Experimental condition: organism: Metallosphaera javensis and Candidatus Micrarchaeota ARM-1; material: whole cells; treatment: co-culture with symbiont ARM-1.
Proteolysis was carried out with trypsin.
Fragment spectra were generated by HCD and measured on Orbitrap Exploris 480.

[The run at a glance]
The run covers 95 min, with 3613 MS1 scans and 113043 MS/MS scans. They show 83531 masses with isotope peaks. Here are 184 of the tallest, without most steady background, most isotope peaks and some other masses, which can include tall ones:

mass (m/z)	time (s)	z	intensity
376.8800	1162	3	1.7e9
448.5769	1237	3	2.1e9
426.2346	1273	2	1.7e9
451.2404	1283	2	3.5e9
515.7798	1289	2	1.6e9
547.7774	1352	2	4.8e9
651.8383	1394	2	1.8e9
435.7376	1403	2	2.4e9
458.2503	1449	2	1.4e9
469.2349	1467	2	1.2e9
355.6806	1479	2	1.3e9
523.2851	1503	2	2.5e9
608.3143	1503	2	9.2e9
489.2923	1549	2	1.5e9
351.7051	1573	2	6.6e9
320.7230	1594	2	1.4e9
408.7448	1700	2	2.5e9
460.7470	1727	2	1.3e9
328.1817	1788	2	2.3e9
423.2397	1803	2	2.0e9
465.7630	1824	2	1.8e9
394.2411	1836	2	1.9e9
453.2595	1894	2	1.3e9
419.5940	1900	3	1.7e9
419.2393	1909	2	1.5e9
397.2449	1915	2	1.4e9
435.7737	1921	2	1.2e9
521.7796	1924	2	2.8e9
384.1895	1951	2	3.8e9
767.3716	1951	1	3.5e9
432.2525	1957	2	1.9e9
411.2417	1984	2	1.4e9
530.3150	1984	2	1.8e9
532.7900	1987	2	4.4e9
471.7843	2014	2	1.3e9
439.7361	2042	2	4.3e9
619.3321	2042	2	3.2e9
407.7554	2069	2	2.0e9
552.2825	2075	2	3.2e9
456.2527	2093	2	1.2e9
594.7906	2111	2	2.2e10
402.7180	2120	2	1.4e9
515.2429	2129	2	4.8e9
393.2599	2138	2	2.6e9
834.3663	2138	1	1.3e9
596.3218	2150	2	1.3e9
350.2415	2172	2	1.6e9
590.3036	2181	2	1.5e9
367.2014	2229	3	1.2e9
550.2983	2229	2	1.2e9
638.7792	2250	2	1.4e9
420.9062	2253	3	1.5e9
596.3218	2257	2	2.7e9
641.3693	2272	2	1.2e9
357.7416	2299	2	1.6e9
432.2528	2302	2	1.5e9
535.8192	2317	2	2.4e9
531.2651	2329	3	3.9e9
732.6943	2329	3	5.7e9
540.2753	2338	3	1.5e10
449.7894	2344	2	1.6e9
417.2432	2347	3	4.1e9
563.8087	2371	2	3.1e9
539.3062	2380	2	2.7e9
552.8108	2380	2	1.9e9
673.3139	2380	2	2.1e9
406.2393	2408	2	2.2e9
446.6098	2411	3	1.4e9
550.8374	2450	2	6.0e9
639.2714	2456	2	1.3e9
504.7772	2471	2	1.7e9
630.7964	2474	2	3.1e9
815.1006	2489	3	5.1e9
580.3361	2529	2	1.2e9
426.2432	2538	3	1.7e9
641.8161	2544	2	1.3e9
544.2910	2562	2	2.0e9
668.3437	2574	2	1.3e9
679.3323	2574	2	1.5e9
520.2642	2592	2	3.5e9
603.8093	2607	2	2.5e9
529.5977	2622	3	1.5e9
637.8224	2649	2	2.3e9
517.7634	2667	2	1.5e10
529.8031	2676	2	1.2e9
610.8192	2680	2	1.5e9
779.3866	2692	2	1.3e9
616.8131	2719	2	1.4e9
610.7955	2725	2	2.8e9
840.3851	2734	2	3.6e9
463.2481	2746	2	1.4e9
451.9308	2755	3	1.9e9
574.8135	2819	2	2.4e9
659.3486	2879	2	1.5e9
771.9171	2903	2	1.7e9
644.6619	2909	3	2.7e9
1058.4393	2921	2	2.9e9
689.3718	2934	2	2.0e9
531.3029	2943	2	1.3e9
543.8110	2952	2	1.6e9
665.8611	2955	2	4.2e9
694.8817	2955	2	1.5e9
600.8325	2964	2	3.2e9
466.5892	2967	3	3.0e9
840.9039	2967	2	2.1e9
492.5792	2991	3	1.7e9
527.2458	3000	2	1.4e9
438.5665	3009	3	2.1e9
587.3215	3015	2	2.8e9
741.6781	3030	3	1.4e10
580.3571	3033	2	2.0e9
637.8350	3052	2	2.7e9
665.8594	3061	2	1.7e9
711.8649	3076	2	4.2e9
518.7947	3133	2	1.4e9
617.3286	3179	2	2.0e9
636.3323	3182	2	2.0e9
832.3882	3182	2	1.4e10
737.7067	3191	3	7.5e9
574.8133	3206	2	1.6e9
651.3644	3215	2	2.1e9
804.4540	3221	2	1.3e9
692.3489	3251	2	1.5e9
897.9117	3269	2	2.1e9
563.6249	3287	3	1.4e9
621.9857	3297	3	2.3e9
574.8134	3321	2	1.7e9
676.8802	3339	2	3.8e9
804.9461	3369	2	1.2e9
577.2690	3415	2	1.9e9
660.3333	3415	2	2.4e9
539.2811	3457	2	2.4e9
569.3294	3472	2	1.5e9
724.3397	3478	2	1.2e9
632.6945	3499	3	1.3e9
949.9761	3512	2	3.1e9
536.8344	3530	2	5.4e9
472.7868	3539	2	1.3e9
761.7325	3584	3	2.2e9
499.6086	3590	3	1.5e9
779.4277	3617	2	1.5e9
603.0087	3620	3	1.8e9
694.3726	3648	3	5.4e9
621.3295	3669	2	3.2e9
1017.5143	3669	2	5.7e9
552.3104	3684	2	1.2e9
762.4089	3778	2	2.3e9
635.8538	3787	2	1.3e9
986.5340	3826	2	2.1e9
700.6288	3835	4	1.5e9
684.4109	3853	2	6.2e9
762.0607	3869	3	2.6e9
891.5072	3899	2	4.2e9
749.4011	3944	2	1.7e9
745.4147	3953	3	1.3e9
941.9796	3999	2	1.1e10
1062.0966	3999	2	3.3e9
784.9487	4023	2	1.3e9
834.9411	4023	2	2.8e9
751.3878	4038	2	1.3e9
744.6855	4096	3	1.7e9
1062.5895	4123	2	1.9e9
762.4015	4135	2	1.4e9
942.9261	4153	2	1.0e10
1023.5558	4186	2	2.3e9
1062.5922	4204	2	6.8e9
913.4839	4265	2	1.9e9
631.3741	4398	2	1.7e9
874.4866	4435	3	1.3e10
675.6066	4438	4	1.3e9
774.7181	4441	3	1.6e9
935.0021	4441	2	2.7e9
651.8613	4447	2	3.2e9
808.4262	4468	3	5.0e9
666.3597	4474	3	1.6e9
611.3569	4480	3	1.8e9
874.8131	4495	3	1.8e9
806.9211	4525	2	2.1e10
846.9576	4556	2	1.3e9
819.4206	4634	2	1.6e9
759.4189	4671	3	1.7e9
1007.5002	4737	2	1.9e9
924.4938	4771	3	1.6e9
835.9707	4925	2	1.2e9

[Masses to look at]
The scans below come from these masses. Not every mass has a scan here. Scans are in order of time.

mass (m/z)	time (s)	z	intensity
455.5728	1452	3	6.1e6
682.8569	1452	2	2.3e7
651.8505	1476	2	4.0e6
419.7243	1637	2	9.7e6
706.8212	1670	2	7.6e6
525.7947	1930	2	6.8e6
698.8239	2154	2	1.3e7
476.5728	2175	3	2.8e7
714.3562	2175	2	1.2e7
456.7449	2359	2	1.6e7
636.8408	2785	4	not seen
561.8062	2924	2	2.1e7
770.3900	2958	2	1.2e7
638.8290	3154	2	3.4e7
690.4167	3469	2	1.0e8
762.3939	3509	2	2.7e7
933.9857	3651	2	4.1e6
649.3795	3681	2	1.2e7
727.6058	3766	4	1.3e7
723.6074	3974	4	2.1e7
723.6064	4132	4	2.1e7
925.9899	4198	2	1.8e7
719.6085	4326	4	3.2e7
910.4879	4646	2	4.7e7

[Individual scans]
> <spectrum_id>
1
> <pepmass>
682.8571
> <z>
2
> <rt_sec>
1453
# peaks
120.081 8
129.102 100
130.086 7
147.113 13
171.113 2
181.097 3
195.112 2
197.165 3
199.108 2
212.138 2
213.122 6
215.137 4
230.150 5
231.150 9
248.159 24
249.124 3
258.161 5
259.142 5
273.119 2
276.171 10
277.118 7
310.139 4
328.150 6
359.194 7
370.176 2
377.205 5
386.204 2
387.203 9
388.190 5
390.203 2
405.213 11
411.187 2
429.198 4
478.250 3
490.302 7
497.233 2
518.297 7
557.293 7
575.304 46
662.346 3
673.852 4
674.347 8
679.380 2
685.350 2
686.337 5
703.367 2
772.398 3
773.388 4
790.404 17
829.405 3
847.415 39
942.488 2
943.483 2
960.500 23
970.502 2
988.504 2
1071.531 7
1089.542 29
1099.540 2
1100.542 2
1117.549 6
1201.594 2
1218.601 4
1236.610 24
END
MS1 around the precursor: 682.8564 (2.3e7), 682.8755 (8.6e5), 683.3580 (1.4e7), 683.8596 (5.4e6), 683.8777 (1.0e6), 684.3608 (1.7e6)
Candidates: {"KFEIGSQPTETK": "almost certain"}
Ions assigned: y1-H2O = 129.10; y5 = 575.30; y8 = 847.42; y10 = 1089.54; y11 = 1236.61; y2 = 248.16; y9 = 960.50; b7 = 790.40; y1 = 147.11; b3 = 405.21; b2 = 276.17; b3-H2O = 387.20; p-NH3++ = 674.35; imm(F) = 120.08; y1-NH3 = 130.09; y3-H2O = 359.19; a4 = 490.30; b4 = 518.30; y5-H2O = 557.29; internal FE = 277.12; y10-H2O = 1071.53; b10 = 1117.55; internal PTE = 328.15; y6-NH3 = 686.34; b2-H2O = 258.16; y3 = 377.21; y2-H2O = 230.15; b2-NH3 = 259.14; b3-NH3 = 388.19; internal PTET = 429.20; b11 = 1218.60; internal PTE-H2O = 310.14; p-H2O++ = 673.85; b7-NH3 = 773.39; b7-H2O = 772.40; y8-H2O = 829.41; internal PT-H2O = 181.10; internal FE-CO = 249.12; b6 = 662.35; y4 = 478.25; b9 = 988.50; y9-H2O = 942.49; internal PT = 199.11; y6-H2O = 685.35; internal IG = 171.11; internal IGSQ = 386.20; internal FEI = 390.20; internal GSQ = 273.12; b9-H2O = 970.50; b10-H2O 13C = 1100.54; y6 = 703.37; b10-H2O = 1099.54

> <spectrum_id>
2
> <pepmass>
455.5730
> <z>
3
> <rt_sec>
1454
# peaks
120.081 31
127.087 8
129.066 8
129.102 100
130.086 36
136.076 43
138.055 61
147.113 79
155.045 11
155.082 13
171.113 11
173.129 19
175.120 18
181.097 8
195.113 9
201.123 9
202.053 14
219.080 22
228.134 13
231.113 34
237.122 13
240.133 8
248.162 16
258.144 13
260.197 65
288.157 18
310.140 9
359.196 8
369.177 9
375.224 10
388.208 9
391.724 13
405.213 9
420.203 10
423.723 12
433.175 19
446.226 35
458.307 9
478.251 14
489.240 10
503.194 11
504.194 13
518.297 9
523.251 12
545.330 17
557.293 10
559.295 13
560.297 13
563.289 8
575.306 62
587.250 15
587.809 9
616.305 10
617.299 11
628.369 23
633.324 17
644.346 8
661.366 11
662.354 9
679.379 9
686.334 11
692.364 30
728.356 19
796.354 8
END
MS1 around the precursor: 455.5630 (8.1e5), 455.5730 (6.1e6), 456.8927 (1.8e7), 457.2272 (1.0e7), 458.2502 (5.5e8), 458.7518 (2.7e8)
The same neutral mass as scan 1, in a different charge state and at about the same time. The peaks in common include scan 1's b3, b4, b6, y1, y2, y4 and y5.
Candidates: {"KFEIGSQPTETK": "almost certain"}
Ions assigned: y1-H2O = 129.10; y1 = 147.11; y5 = 575.31; y1-NH3 = 130.09; y4-NH3++ = 231.11; imm(F) = 120.08; y5++ = 288.16; y2 = 248.16; y4 = 478.25; internal IGS = 258.14; y6-NH3 = 686.33; y5-H2O = 557.29; b4 = 518.30; b3 = 405.21; b6 = 662.35; y3-H2O = 359.20; internal IGS-H2O = 240.13; b6-H2O = 644.35

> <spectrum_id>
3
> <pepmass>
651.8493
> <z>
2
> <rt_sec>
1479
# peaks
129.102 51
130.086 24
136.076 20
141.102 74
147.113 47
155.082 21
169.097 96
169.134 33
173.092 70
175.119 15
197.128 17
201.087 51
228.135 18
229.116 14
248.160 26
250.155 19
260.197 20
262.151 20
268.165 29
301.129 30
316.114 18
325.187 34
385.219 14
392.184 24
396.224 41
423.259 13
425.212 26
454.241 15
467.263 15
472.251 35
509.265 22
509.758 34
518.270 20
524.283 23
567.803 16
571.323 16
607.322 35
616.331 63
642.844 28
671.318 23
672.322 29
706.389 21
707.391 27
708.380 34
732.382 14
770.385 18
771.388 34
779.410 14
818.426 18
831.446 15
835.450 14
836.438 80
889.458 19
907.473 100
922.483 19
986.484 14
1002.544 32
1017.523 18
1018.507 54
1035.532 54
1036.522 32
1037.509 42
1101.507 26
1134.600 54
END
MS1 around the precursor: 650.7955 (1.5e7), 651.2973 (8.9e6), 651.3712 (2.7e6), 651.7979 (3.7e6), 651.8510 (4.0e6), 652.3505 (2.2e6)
Candidates: {"APVQAGAHVSHTK": "almost certain"}
Ions assigned: y9 = 907.47; b2 = 169.10; y8 = 836.44; a2 = 141.10; y12++ = 616.33; y11 = 1134.60; y10-NH3 = 1018.51; y10 = 1035.53; y1-H2O = 129.10; y1 = 147.11; b4 = 396.22; y12-H2O++ = 607.32; y4 = 472.25; internal PVQ = 325.19; y10-NH3++ = 509.76; y6 = 708.38; internal PV-CO = 169.13; b3 = 268.17; p-H2O++ = 642.84; y2 = 248.16; internal VSHT = 425.21; y1-NH3 = 130.09; b6 = 524.28; y10-H2O++ = 509.27; y10++ = 518.27; y9-H2O = 889.46; b3-H2O = 250.16; y8-H2O = 818.43; y10-H2O = 1017.52; internal VQ = 228.14; internal PV = 197.13; y5 = 571.32; y11++ = 567.80; b9 = 831.45; b5 = 467.26; y9++ = 454.24; y7 = 779.41; b8 = 732.38; y3 = 385.22

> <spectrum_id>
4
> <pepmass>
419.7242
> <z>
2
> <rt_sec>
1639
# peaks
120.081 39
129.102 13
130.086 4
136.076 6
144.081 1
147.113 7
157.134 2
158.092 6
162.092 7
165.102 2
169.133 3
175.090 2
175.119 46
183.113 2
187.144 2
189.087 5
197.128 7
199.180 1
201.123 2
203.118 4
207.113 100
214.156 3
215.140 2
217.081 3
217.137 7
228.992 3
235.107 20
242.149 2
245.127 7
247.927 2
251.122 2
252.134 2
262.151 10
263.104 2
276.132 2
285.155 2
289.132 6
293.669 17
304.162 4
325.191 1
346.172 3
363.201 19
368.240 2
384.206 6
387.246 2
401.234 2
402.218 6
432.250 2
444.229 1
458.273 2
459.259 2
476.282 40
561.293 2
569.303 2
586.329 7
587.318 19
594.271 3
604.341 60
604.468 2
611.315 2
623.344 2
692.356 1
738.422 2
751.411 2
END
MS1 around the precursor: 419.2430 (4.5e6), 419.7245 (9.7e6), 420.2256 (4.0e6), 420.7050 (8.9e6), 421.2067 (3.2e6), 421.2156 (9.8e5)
Candidates: {"SFQLTSR": "almost certain"}
Ions assigned: a2 = 207.11; y5 = 604.34; y1 = 175.12; y4 = 476.28; imm(F) = 120.08; b2 = 235.11; y3 = 363.20; y5-NH3 = 587.32; y5-H2O++ = 293.67; y2 = 262.15; y5-H2O = 586.33; y2-NH3 = 245.13; internal LT-H2O = 197.13; y1-NH3 = 158.09; internal TS = 189.09; y3-NH3 = 346.17; internal QL-CO = 214.16; y4-NH3 = 459.26; internal LT-CO = 187.14; internal LT = 215.14; internal FQ = 276.13; internal QL = 242.15; y4-H2O = 458.27; y6 = 751.41

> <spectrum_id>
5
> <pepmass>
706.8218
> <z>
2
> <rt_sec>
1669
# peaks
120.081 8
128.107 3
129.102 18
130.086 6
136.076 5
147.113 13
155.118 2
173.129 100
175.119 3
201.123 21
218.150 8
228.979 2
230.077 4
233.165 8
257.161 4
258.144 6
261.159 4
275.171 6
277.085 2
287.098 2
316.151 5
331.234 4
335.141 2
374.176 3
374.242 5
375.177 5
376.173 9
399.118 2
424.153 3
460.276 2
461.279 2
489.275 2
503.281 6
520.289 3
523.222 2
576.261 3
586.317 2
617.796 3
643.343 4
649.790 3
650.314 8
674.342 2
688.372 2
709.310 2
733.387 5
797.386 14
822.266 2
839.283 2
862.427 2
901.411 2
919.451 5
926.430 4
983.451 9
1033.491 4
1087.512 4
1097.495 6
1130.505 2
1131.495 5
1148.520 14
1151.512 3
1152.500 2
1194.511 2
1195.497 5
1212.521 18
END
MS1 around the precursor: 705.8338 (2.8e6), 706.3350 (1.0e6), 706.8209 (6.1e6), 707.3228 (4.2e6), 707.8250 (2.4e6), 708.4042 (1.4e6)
Candidates: {"TVDNGEFM(ox)EVQK": "almost certain"}
Ions assigned: a2 = 173.13; b2 = 201.12; y1-H2O = 129.10; y10 = 1212.52; y10-CH4SO = 1148.52; y6 = 797.39; y1 = 147.11; y8 = 983.45; y5 = 650.31; imm(F) = 120.08; y1-NH3 = 130.09; y2-NH3 = 258.14; y4 = 503.28; y9 = 1097.50; y2 = 275.17; y8-CH4SO = 919.45; y6-CH4SO = 733.39; y10-NH3 = 1195.50; y3 = 374.24; b3 = 316.15; y7 = 926.43; y9-CH4SO = 1033.49; y2-H2O = 257.16; internal DN = 230.08; internal EFM(ox) = 424.15; internal M(ox)E = 277.09; y5-CH4SO = 586.32; internal DNG = 287.10; internal FM(ox)EV = 523.22; y10-H2O = 1194.51; y7-CH4SO = 862.43

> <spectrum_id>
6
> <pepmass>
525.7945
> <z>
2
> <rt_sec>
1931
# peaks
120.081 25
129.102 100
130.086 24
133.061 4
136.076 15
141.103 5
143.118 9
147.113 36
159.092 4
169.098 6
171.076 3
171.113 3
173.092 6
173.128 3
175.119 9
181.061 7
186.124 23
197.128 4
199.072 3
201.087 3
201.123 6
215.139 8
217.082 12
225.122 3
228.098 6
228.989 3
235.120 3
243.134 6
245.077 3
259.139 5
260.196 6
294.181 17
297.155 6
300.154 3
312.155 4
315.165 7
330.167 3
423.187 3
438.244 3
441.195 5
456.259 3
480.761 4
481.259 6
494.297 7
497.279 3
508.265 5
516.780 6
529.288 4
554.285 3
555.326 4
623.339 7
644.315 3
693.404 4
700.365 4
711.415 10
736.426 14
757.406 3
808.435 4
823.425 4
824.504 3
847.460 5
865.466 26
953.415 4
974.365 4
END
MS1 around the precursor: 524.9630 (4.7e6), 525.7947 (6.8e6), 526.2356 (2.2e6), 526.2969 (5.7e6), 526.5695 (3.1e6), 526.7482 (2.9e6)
Candidates: {"GKELESIFK": "almost certain"}
Ions assigned: y1-H2O = 129.10; y1 = 147.11; y7 = 865.47; imm(F) = 120.08; y1-NH3 = 130.09; b2 = 186.12; y2 = 294.18; y6 = 736.43; y5 = 623.34; b3 = 315.17; y4 = 494.30; b2-NH3 = 169.10; b3-H2O = 297.16; y7-H2O = 847.46; internal LES-H2O = 312.16; y8++ = 497.28; internal LES = 330.17; b7 = 757.41; b6 = 644.32

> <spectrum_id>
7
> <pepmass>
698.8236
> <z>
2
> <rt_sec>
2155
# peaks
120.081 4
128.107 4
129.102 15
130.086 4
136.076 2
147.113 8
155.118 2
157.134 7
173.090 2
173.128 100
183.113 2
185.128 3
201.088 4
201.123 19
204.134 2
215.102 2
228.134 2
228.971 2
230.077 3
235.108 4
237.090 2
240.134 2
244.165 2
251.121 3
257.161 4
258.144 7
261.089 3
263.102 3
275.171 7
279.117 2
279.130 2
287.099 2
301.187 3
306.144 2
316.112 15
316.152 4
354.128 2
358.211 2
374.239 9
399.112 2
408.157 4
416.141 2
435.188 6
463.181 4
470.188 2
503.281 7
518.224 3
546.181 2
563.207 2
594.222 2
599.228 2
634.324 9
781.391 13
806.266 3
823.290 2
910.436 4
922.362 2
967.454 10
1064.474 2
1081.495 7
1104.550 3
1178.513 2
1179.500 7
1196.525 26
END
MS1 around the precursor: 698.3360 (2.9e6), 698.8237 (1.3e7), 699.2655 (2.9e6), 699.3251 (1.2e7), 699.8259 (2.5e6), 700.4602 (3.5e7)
Relative to scan 5, the neutral mass is about 16.00 Da lighter. Shared peaks include that scan's b2, b3, y1, y2, y3 and y4. Moved by the same mass: scan 5's y5 to 634.32, y6 to 781.39, y7 to 910.44, y8 to 967.45, y9 to 1081.50.
Candidates: {"TVDNGEFMEVQK": "almost certain"}
Ions assigned: a2 = 173.13; y10 = 1196.53; b2 = 201.12; y1-H2O = 129.10; y6 = 781.39; y8 = 967.45; y5 = 634.32; y3 = 374.24; y1 = 147.11; y10-NH3 = 1179.50; y2 = 275.17; y4 = 503.28; y9 = 1081.50; y2-NH3 = 258.14; imm(F) = 120.08; y2-H2O = 257.16; y7 = 910.44; internal EFM = 408.16; y1-NH3 = 130.09; b3 = 316.15; internal DN = 230.08; internal FM-CO = 251.12; internal ME = 261.09; internal VQ = 228.13; internal DNG = 287.10; internal DNGE = 416.14; y9-NH3 = 1064.47; internal FM = 279.12; b5-NH3 = 470.19; b6-NH3 = 599.23; y10-H2O = 1178.51; internal VD = 215.10; b2-H2O = 183.11

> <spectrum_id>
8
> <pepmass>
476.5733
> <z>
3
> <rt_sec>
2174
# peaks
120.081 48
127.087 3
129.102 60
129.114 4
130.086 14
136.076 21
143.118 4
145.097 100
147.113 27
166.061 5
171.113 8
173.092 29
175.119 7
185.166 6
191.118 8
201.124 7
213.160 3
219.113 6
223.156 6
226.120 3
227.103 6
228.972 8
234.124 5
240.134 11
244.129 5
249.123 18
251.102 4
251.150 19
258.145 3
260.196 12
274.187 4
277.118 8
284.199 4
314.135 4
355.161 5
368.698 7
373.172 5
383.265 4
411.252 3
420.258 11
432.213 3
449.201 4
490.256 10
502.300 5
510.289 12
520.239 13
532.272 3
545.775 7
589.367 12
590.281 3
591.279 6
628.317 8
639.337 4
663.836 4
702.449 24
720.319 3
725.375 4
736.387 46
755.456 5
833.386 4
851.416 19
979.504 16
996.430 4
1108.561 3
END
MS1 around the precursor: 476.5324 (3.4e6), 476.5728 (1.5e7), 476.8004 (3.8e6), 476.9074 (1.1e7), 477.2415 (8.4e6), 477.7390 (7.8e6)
Candidates: {"TAFEKDPESYLK": "almost certain"}
Ions assigned: a2 = 145.10; y1-H2O = 129.10; imm(F) = 120.08; y6 = 736.39; b2 = 173.09; y1 = 147.11; imm(Y) = 136.08; y7 = 851.42; internal FE-CO = 249.12; y8 = 979.50; y1-NH3 = 130.09; internal FEKD = 520.24; y4 = 510.29; y2 = 260.20; internal EK-H2O = 240.13; y8++ = 490.26; internal AF-CO = 191.12; internal FE = 277.12; y10++ = 628.32; y6++ = 368.70; y9-H2O++ = 545.78; internal PE = 227.10; internal AF = 219.11; internal EKD-H2O = 355.16; internal EKD = 373.17; internal KD = 244.13; internal PES = 314.14; y5 = 639.34; internal SY = 251.10; y11++ = 663.84; b4 = 449.20; internal PESYL = 590.28; internal EK = 258.15; y9 = 1108.56

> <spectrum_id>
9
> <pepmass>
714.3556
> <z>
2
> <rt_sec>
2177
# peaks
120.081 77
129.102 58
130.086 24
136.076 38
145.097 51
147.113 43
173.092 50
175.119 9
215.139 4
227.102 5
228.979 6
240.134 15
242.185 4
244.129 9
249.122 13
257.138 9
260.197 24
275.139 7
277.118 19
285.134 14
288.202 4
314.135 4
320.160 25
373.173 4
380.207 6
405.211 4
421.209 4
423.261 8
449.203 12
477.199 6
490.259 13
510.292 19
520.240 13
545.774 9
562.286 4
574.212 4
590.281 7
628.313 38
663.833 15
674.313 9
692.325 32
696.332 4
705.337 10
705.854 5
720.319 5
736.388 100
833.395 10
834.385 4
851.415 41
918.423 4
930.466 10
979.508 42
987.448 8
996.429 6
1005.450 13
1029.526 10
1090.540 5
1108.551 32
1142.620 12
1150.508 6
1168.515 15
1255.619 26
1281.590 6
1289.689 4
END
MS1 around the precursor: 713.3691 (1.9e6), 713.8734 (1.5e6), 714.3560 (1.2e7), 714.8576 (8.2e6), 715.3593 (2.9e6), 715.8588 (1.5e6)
Same neutral mass as scan 8, at another charge and at about the same time. Recurring here: scan 8's y4, y6, y7, y8, y8++, y9, y10++ and y11++.
Candidates: {"TAFEKDPESYLK": "almost certain"}
Ions assigned: y6 = 736.39; imm(F) = 120.08; y1-H2O = 129.10; a2 = 145.10; b2 = 173.09; y1 = 147.11; y8 = 979.51; y7 = 851.42; y10++ = 628.31; imm(Y) = 136.08; b6 = 692.33; y9 = 1108.55; y10 = 1255.62; b3 = 320.16; y2 = 260.20; y1-NH3 = 130.09; internal FE = 277.12; y4 = 510.29; b10 = 1168.52; y11++ = 663.83; b9 = 1005.45; internal FEKD = 520.24; y8++ = 490.26; internal FE-CO = 249.12; b4 = 449.20; y9-H2O++ = 545.77; b6-H2O = 674.31; internal KD = 244.13; y3 = 423.26; b9-H2O = 987.45; internal PESYL = 590.28; b10-H2O = 1150.51; b11 = 1281.59; internal PESY = 477.20; internal PE = 227.10; y9-H2O = 1090.54; internal EKD = 373.17; y7-NH3 = 834.39; internal PES = 314.14; b8 = 918.42; a4 = 421.21; internal FEK = 405.21; y2-H2O = 242.19

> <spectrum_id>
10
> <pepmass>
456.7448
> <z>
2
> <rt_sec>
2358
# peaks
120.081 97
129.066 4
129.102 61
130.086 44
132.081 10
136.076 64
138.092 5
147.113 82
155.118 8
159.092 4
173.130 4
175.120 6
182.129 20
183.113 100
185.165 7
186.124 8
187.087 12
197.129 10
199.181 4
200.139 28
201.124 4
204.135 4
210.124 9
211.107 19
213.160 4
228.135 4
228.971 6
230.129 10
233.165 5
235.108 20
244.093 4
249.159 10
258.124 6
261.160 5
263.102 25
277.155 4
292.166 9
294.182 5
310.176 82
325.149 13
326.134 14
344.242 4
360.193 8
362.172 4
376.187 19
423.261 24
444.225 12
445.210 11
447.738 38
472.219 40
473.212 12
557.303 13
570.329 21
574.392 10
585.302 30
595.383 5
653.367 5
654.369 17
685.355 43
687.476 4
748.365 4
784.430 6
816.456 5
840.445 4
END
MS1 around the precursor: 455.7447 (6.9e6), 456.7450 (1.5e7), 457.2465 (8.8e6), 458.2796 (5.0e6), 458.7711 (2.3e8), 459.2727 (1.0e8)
Candidates: {"QVDFLYK": "almost certain"}
Ions assigned: imm(F) = 120.08; y1 = 147.11; y2 = 310.18; imm(Y) = 136.08; y1-H2O = 129.10; y1-NH3 = 130.09; y5 = 685.36; b4-H2O = 472.22; p-H2O++ = 447.74; b5-H2O = 585.30; a2 = 200.14; internal DF = 263.10; y3 = 423.26; y4 = 570.33; internal DF-CO = 235.11; b2-NH3 = 211.11; internal DFL = 376.19; b3-NH3 = 326.13; b3-H2O = 325.15; b2-H2O = 210.12; y2-H2O = 292.17; y6 = 784.43; internal FL = 261.16; internal FL-CO = 233.17; y4-NH3++ = 277.16; b2 = 228.14; b6-H2O = 748.37; internal VDF = 362.17

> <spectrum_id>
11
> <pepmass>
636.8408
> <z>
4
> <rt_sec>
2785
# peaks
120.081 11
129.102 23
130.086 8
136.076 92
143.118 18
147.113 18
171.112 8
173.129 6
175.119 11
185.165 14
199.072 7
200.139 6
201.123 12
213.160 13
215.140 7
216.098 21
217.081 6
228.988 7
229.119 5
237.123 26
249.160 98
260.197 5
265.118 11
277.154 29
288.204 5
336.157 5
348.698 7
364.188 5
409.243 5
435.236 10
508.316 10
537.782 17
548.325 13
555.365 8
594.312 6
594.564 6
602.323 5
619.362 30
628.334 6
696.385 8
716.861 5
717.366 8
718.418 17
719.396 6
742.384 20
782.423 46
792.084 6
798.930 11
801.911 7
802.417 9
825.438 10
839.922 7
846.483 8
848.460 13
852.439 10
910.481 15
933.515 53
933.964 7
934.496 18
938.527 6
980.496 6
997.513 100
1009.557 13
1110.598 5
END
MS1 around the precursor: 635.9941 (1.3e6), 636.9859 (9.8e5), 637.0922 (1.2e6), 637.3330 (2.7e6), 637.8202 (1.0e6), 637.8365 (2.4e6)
Candidates: {"GLPPTLVYTGLNDDRVHPMHALK": "highly likely"}
Ions assigned: imm(Y) = 136.08; y1-H2O = 129.10; a2 = 143.12; y1 = 147.11; internal PPTLV = 508.32; y15++ = 852.44; y14++ 13C = 802.42; y1-NH3 = 130.09; y12++ 13C = 717.37; y6 = 696.39; b2 = 171.11; y16++ = 933.96; y14++ = 801.91; y6++ = 348.70; y21++++ = 594.31; y21++++ 13C = 594.56; y21+++ = 792.08; internal VYT = 364.19; y10++ = 602.32; y2 = 260.20; internal LPPT = 409.24; y12++ = 716.86

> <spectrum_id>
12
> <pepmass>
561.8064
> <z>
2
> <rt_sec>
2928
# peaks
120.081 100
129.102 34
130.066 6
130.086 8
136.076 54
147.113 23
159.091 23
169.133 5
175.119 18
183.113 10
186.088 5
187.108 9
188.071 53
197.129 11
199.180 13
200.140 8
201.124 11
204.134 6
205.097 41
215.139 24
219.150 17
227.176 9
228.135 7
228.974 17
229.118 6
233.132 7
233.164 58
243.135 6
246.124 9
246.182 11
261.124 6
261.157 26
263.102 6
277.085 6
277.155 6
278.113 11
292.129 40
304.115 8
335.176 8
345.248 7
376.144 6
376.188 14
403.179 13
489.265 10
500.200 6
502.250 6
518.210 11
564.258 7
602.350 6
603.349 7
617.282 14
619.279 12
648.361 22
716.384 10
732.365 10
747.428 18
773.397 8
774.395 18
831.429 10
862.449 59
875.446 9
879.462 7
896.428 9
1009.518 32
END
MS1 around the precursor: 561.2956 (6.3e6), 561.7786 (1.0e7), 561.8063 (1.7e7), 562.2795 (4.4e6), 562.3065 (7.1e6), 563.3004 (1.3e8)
Candidates: {"IFDVSTDVVK": "almost certain"}
Ions assigned: imm(F) = 120.08; y8 = 862.45; a2 = 233.16; y1-H2O = 129.10; y9 = 1009.52; b2 = 261.16; y1 = 147.11; y6 = 648.36; y7 = 747.43; b3 = 376.19; y2 = 246.18; y1-NH3 = 130.09; internal STD = 304.12; y3 = 345.25

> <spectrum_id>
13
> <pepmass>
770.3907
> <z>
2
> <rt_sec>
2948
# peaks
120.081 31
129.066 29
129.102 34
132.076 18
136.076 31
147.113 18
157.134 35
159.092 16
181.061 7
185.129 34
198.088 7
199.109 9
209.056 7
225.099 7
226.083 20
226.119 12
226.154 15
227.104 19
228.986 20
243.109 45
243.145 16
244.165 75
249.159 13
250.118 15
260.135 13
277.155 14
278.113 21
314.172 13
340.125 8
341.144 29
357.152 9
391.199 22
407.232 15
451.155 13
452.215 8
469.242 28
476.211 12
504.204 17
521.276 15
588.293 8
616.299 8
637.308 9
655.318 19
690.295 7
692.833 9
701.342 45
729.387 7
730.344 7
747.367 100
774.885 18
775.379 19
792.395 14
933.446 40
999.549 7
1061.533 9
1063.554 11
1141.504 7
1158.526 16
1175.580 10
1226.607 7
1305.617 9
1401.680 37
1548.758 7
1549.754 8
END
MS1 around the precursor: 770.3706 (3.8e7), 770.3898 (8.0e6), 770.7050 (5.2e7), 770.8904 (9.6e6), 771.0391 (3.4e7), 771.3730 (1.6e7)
Candidates: {"ALEYGTIDM(ox)GLNVK": "highly likely"}
Ions assigned: a2 = 157.13; b2 = 185.13; y1-H2O = 129.10; imm(Y) = 136.08; y1 = 147.11; y7 = 792.40; b3 = 314.17; y10 = 1063.55; y11 = 1226.61; y10-CH4SO = 999.55

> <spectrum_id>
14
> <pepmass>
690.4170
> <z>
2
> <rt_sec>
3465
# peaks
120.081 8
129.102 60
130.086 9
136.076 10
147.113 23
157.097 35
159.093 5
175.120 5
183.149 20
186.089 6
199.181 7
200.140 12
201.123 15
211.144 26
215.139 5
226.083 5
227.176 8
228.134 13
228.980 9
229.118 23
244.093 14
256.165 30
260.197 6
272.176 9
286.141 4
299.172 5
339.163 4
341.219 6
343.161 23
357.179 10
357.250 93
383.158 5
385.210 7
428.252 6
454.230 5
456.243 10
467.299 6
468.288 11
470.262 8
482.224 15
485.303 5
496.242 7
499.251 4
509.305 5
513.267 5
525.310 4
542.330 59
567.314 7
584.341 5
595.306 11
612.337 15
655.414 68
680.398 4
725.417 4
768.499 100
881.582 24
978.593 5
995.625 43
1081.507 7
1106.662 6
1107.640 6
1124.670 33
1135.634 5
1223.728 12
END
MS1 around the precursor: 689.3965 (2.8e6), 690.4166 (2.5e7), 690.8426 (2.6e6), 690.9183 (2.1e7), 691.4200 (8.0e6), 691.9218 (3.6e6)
Candidates: {"GVVENIIIGQPIK": "almost certain"}
Ions assigned: y7 = 768.50; y3 = 357.25; y6 = 655.41; a2 = 129.10; y5 = 542.33; y9 = 995.63; b2 = 157.10; y10 = 1124.67; b3 = 256.17; internal PI = 211.14; y8 = 881.58; y1 = 147.11; internal VE = 229.12; internal VEN = 343.16; internal PI-CO = 183.15; internal VE-CO = 201.12; b6 = 612.34; b5-NH3 = 482.22; internal EN = 244.09; internal NI = 228.13; y11 = 1223.73; internal NI-CO = 200.14; b6-NH3 = 595.31; internal VENI = 456.24; internal ENI = 357.18; y1-NH3 = 130.09; internal II = 227.18; internal ENII = 470.26; b4 = 385.21; internal II-CO = 199.18; y10-H2O = 1106.66; internal NII = 341.22; y4-H2O = 467.30; y2 = 260.20; y10-NH3 = 1107.64; internal GQ = 186.09; internal EN-H2O = 226.08; internal IGQ = 299.17; y9-NH3 = 978.59; a6 = 584.34; b7 = 725.42; b5 = 499.25

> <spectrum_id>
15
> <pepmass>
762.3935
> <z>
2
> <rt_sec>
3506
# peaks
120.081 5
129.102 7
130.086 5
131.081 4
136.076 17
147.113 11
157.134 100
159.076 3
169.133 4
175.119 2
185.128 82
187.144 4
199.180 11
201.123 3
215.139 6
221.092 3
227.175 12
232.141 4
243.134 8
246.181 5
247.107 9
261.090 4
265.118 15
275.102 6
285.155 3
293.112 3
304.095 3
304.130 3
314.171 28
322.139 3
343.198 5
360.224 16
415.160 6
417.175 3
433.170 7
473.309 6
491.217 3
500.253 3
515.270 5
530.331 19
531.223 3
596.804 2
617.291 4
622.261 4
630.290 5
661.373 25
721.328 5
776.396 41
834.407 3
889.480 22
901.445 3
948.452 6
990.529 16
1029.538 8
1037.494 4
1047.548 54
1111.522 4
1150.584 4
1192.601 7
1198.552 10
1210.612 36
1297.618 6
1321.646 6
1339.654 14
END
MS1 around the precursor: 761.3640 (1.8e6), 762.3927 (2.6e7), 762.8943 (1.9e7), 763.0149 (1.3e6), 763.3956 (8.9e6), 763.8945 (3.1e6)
Relative to scan 13, the neutral mass is about 15.99 Da lighter. Recurring here: that scan's b2, b3 and y1. Shifted by that mass: that scan's y7 to 776.40, y10 to 1047.55, y11 to 1210.61.
Candidates: {"ALEYGTIDMGLNVK": "almost certain"}
Ions assigned: a2 = 157.13; b2 = 185.13; y10 = 1047.55; y7 = 776.40; y11 = 1210.61; b3 = 314.17; y6 = 661.37; y8 = 889.48; y5 = 530.33; imm(Y) = 136.08; y9 = 990.53; y3 = 360.22; internal EY-CO = 265.12; y12 = 1339.65; y1 = 147.11; internal LE = 243.13; y10-H2O = 1029.54; y1-H2O = 129.10; y11-H2O = 1192.60; y12-H2O = 1321.65; internal TI = 215.14; y4 = 473.31; internal EY-H2O = 275.10; y3-NH3 = 343.20; y1-NH3 = 130.09; y10-H2O++ = 515.27; y2 = 246.18; internal GT-CO = 131.08; b6-H2O = 617.29; internal TI-CO = 187.14; internal YG = 221.09; internal GLN = 285.16; internal EY = 293.11; internal YGT = 322.14; internal YGT-H2O = 304.13; internal GT = 159.08; internal DMG = 304.10; y11-H2O++ = 596.80

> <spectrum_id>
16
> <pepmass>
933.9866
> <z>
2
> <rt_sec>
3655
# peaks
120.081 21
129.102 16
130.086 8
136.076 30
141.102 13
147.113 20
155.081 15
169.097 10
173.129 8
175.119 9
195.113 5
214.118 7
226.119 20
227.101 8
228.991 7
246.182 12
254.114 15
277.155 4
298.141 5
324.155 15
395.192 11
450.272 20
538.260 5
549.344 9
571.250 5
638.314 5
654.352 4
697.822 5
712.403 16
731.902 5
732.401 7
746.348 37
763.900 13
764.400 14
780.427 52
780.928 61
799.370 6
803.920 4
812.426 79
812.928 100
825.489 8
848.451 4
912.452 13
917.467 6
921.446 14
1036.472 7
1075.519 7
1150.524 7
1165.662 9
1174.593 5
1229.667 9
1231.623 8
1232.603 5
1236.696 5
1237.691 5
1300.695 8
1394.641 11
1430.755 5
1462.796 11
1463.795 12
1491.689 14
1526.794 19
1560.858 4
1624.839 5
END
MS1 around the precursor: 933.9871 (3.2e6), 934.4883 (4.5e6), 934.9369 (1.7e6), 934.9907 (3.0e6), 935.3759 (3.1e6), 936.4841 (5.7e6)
Candidates: none found

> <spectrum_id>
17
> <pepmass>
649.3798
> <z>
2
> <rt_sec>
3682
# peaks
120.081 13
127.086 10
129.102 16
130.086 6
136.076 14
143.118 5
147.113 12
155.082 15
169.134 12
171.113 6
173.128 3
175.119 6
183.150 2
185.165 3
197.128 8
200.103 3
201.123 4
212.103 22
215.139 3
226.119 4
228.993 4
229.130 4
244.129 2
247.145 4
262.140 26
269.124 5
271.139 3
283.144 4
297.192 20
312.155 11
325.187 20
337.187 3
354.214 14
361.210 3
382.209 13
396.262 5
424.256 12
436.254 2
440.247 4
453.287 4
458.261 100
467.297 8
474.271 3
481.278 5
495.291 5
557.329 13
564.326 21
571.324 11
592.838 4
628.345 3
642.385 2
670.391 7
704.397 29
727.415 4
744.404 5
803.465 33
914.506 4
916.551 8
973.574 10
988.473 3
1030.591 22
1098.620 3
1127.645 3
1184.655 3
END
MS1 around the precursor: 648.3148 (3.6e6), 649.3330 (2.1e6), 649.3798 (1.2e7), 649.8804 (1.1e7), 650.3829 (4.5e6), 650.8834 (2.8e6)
Candidates: {"LGPGGLVFVPVDK": "almost certain"}
Ions assigned: y4 = 458.26; y7 = 803.47; y6 = 704.40; y2 = 262.14; internal GPG = 212.10; y10 = 1030.59; y11++ = 564.33; b4 = 325.19; a4 = 297.19; y1-H2O = 129.10; internal GP = 155.08; a5 = 354.21; imm(F) = 120.08; y5 = 557.33; b5 = 382.21; internal VP-CO = 169.13; internal PGGLV = 424.26; y1 = 147.11; internal PGGLVF = 571.32; internal PVD = 312.16; y9 = 973.57; internal GP-CO = 127.09; a6 = 467.30; y8 = 916.55; internal VP = 197.13; y1-NH3 = 130.09; b2 = 171.11; a2 = 143.12; b6 = 495.29; internal GPGG = 269.12; y4-H2O = 440.25; y12++ = 592.84; internal VF = 247.15; y11 = 1127.65; y3 = 361.21; y2-H2O = 244.13

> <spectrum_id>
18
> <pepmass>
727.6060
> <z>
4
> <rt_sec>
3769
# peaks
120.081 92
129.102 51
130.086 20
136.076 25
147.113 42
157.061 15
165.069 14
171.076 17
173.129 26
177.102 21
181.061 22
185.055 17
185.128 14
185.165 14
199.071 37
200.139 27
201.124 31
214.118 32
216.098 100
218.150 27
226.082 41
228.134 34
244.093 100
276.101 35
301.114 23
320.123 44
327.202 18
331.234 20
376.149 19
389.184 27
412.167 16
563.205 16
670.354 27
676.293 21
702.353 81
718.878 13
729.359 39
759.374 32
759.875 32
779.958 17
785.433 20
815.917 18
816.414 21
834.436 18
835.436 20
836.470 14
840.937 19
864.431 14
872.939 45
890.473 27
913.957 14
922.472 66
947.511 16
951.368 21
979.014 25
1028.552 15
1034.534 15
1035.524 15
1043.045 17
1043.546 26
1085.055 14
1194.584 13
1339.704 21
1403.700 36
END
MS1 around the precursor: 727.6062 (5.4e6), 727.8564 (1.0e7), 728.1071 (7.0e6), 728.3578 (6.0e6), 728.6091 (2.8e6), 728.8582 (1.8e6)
Candidates: {"NEGFDVM(ox)QIINLNPYDKDHAM(ox)VLAK": "almost certain"}
Ions assigned: b2 = 244.09; a2 = 216.10; imm(F) = 120.08; y12++ = 702.35; y1-H2O = 129.10; y15++ = 872.94; internal GFD = 320.12; y1 = 147.11; b2-H2O = 226.08; y12 = 1403.70; internal M(ox)Q = 276.10; internal IN = 228.13; y13++ 13C = 759.88; y13++ = 759.37; y2-NH3 = 201.12; y2 = 218.15; y2-H2O = 200.14; y12-CH4SO++ = 670.35; internal M(ox)QI = 389.18; imm(Y) = 136.08; b3 = 301.11; y14++ 13C = 816.41; y12-CH4SO = 1339.70; y7 = 785.43; y3 = 331.23; y1-NH3 = 130.09; y15-CH4SO++ = 840.94; internal PYD = 376.15; y14++ = 815.92; b5 = 563.21; y9 = 1028.55; y15-NH3++ = 864.43; internal LA = 185.13

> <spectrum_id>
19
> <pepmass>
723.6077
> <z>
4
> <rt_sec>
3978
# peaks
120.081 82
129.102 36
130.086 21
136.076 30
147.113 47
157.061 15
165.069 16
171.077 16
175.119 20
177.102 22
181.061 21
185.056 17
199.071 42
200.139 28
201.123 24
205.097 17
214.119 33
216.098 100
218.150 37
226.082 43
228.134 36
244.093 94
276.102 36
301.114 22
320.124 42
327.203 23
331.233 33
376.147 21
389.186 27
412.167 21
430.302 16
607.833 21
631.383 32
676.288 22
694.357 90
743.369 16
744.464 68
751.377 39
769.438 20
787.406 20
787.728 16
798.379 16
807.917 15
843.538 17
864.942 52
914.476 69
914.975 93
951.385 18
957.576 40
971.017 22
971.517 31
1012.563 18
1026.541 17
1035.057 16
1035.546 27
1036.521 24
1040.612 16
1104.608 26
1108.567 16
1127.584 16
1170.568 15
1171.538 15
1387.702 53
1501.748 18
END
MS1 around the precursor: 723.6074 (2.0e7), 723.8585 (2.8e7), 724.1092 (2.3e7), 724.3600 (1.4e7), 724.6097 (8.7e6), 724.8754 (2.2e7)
Compared with scan 18, this peptide measures about 15.99 Da lighter. The peaks in common include scan 18's b2, b3, y1, y2 and y3. Moved by the same mass, divided by the ion's charge: that scan's y7 to 769.44, y9 to 1012.56, y12 to 1387.70, y12++ to 694.36, y13++ to 751.38.
Candidates: {"NEGFDVM(ox)QIINLNPYDKDHAMVLAK": "almost certain"}
Ions assigned: a2 = 216.10; b2 = 244.09; y12++ = 694.36; imm(F) = 120.08; y12 = 1387.70; y15++ = 864.94; y1 = 147.11; b2-H2O = 226.08; internal GFD = 320.12; y13++ = 751.38; y2 = 218.15; internal IN = 228.13; internal M(ox)Q = 276.10; y1-H2O = 129.10; y3 = 331.23; imm(Y) = 136.08; y2-H2O = 200.14; internal M(ox)QI = 389.19; y2-NH3 = 201.12; b3 = 301.11; internal GF-CO = 177.10; internal PYD = 376.15; y1-NH3 = 130.09; y7 = 769.44; y9 = 1012.56; y13 = 1501.75; internal GF = 205.10; y4 = 430.30; y10 = 1127.58; y14++ = 807.92

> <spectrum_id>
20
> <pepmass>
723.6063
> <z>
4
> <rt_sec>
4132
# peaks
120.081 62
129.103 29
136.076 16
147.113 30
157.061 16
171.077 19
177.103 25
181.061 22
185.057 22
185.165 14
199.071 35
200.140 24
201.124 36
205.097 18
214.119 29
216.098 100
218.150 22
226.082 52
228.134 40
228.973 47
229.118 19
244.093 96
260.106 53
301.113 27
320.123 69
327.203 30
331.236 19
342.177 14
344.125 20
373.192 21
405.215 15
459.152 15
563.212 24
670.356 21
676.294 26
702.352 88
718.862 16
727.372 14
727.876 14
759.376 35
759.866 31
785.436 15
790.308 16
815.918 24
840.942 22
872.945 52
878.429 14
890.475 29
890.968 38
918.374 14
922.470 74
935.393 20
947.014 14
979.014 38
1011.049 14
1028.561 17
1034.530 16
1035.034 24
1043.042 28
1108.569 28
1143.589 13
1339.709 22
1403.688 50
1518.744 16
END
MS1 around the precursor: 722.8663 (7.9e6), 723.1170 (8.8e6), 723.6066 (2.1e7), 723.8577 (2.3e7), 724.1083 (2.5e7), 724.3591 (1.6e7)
Same precursor as scan 19, but 3 min later. A modification may sit on another residue here, which would move the fragments between the two sites. Shared peaks include scan 19's b2, b3, y1, y2 and y3.
Candidates: {"NEGFDVMQIINLNPYDKDHAM(ox)VLAK": "almost certain"}
Ions assigned: a2 = 216.10; b2 = 244.09; y12++ = 702.35; internal GFD = 320.12; imm(F) = 120.08; internal MQ = 260.11; b2-H2O = 226.08; y15++ = 872.95; y12 = 1403.69; internal IN = 228.13; y2-NH3 = 201.12; y13++ = 759.38; y1 = 147.11; y1-H2O = 129.10; b3 = 301.11; internal GF-CO = 177.10; y2-H2O = 200.14; y14++ = 815.92; b5 = 563.21; y12-CH4SO = 1339.71; y15-CH4SO++ = 840.94; y2 = 218.15; internal MQI = 373.19; y12-CH4SO++ = 670.36; y3 = 331.24; internal GF = 205.10; y9 = 1028.56; imm(Y) = 136.08; y7 = 785.44; y13-CH4SO++ 13C = 727.88; y13-CH4SO++ = 727.37; internal NLN = 342.18; y10 = 1143.59

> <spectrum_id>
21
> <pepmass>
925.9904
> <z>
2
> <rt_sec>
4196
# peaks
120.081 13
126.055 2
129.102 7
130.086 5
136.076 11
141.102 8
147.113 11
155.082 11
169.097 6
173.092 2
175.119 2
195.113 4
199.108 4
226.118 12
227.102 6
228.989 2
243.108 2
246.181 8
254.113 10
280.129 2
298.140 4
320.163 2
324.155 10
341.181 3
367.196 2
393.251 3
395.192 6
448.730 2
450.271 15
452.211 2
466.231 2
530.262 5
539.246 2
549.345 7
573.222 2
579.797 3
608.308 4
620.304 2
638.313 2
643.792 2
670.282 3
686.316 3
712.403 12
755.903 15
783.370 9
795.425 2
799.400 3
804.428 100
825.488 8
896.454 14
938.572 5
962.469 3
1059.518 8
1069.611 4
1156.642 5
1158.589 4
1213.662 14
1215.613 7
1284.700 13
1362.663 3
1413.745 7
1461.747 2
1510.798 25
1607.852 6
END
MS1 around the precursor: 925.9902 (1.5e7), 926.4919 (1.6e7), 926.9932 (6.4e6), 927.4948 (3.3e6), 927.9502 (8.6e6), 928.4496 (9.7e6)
Candidates: no peptide assigned

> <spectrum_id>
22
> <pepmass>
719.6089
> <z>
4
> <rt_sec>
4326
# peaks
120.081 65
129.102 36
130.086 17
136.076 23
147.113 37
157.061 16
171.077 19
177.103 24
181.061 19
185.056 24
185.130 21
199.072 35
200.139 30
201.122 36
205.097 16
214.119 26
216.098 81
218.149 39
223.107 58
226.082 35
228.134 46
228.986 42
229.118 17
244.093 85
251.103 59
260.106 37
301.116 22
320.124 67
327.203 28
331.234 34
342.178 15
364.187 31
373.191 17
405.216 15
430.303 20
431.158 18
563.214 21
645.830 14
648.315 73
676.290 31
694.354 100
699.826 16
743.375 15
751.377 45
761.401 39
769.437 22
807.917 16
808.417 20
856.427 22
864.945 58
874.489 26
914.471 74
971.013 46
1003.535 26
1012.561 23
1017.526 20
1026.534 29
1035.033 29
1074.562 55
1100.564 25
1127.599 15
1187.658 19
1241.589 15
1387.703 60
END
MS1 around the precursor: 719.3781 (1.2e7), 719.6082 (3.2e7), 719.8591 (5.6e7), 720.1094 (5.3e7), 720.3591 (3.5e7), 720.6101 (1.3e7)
Compared with scan 20, the neutral mass is about 15.99 Da lighter. Shared peaks include scan 20's b2, b3, b5, y1, y2 and y3. Moved by the same mass, divided by the ion's charge: scan 20's y7 to 769.44, y9 to 1012.56, y10 to 1127.60, y12 to 1387.70, y12++ to 694.35.
Candidates: {"NEGFDVMQIINLNPYDKDHAMVLAK": "almost certain"}
Ions assigned: y12++ = 694.35; b2 = 244.09; a2 = 216.10; internal GFD = 320.12; imm(F) = 120.08; y12 = 1387.70; y15++ = 864.95; internal IN = 228.13; y13++ = 751.38; y2 = 218.15; y1 = 147.11; internal MQ = 260.11; y1-H2O = 129.10; y2-NH3 = 201.12; b2-H2O = 226.08; y3 = 331.23; y2-H2O = 200.14; internal GF-CO = 177.10; imm(Y) = 136.08; y9 = 1012.56; y7 = 769.44; b3 = 301.12; y15-NH3++ = 856.43; internal LA = 185.13; b5 = 563.21; y4 = 430.30; y14++ 13C = 808.42; b4-NH3 = 431.16; y1-NH3 = 130.09; internal MQI = 373.19; y14++ = 807.92; internal GF = 205.10; y10 = 1127.60; internal NLN = 342.18; y11++ = 645.83

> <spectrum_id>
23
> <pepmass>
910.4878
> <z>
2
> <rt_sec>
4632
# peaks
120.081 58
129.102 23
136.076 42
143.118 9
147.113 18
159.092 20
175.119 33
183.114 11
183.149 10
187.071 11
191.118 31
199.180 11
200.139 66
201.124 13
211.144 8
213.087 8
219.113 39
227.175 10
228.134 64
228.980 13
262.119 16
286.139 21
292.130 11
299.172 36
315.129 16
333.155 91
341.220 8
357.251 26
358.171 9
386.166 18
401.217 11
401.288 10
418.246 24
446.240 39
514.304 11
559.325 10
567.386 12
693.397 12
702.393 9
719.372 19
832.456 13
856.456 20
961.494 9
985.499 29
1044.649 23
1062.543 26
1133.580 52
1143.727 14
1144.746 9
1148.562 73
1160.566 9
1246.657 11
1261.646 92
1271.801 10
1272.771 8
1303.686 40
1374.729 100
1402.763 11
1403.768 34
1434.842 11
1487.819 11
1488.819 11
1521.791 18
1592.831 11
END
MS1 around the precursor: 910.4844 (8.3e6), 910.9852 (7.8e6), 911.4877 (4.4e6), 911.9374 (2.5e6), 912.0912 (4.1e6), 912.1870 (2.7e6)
Candidates: {"AFNIILYEYYEILR": "almost certain"}
Ions assigned: y10 = 1374.73; y9 = 1261.65; b3 = 333.16; y8 = 1148.56; internal NI-CO = 200.14; internal NI = 228.13; imm(F) = 120.08; imm(Y) = 136.08; b2 = 219.11; b4 = 446.24; y1 = 175.12; a2 = 191.12; y7 = 985.50; a4 = 418.25; y6 = 856.46; internal FN = 262.12; y5 = 693.40; y11 13C = 1488.82; internal II-CO = 199.18; y11 = 1487.82; internal II = 227.18; y3 = 401.29; b5 = 559.33; internal NII = 341.22

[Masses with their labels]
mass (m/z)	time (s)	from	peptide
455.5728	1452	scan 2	KFEIGSQPTETK
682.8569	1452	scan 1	KFEIGSQPTETK
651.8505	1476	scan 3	APVQAGAHVSHTK
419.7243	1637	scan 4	SFQLTSR
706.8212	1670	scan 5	TVDNGEFM(ox)EVQK
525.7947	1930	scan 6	GKELESIFK
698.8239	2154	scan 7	TVDNGEFMEVQK
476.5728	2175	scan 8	TAFEKDPESYLK
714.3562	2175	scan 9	TAFEKDPESYLK
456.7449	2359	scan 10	QVDFLYK
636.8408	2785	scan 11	GLPPTLVYTGLNDDRVHPMHALK
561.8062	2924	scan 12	IFDVSTDVVK
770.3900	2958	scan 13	ALEYGTIDM(ox)GLNVK
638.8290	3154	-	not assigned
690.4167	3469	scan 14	GVVENIIIGQPIK
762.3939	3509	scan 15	ALEYGTIDMGLNVK
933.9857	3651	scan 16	not assigned
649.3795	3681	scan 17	LGPGGLVFVPVDK
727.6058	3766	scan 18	NEGFDVM(ox)QIINLNPYDKDHAM(ox)VLAK
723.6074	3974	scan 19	NEGFDVM(ox)QIINLNPYDKDHAMVLAK
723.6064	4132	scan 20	NEGFDVMQIINLNPYDKDHAM(ox)VLAK
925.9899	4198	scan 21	not assigned
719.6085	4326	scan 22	NEGFDVMQIINLNPYDKDHAMVLAK
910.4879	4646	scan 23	AFNIILYEYYEILR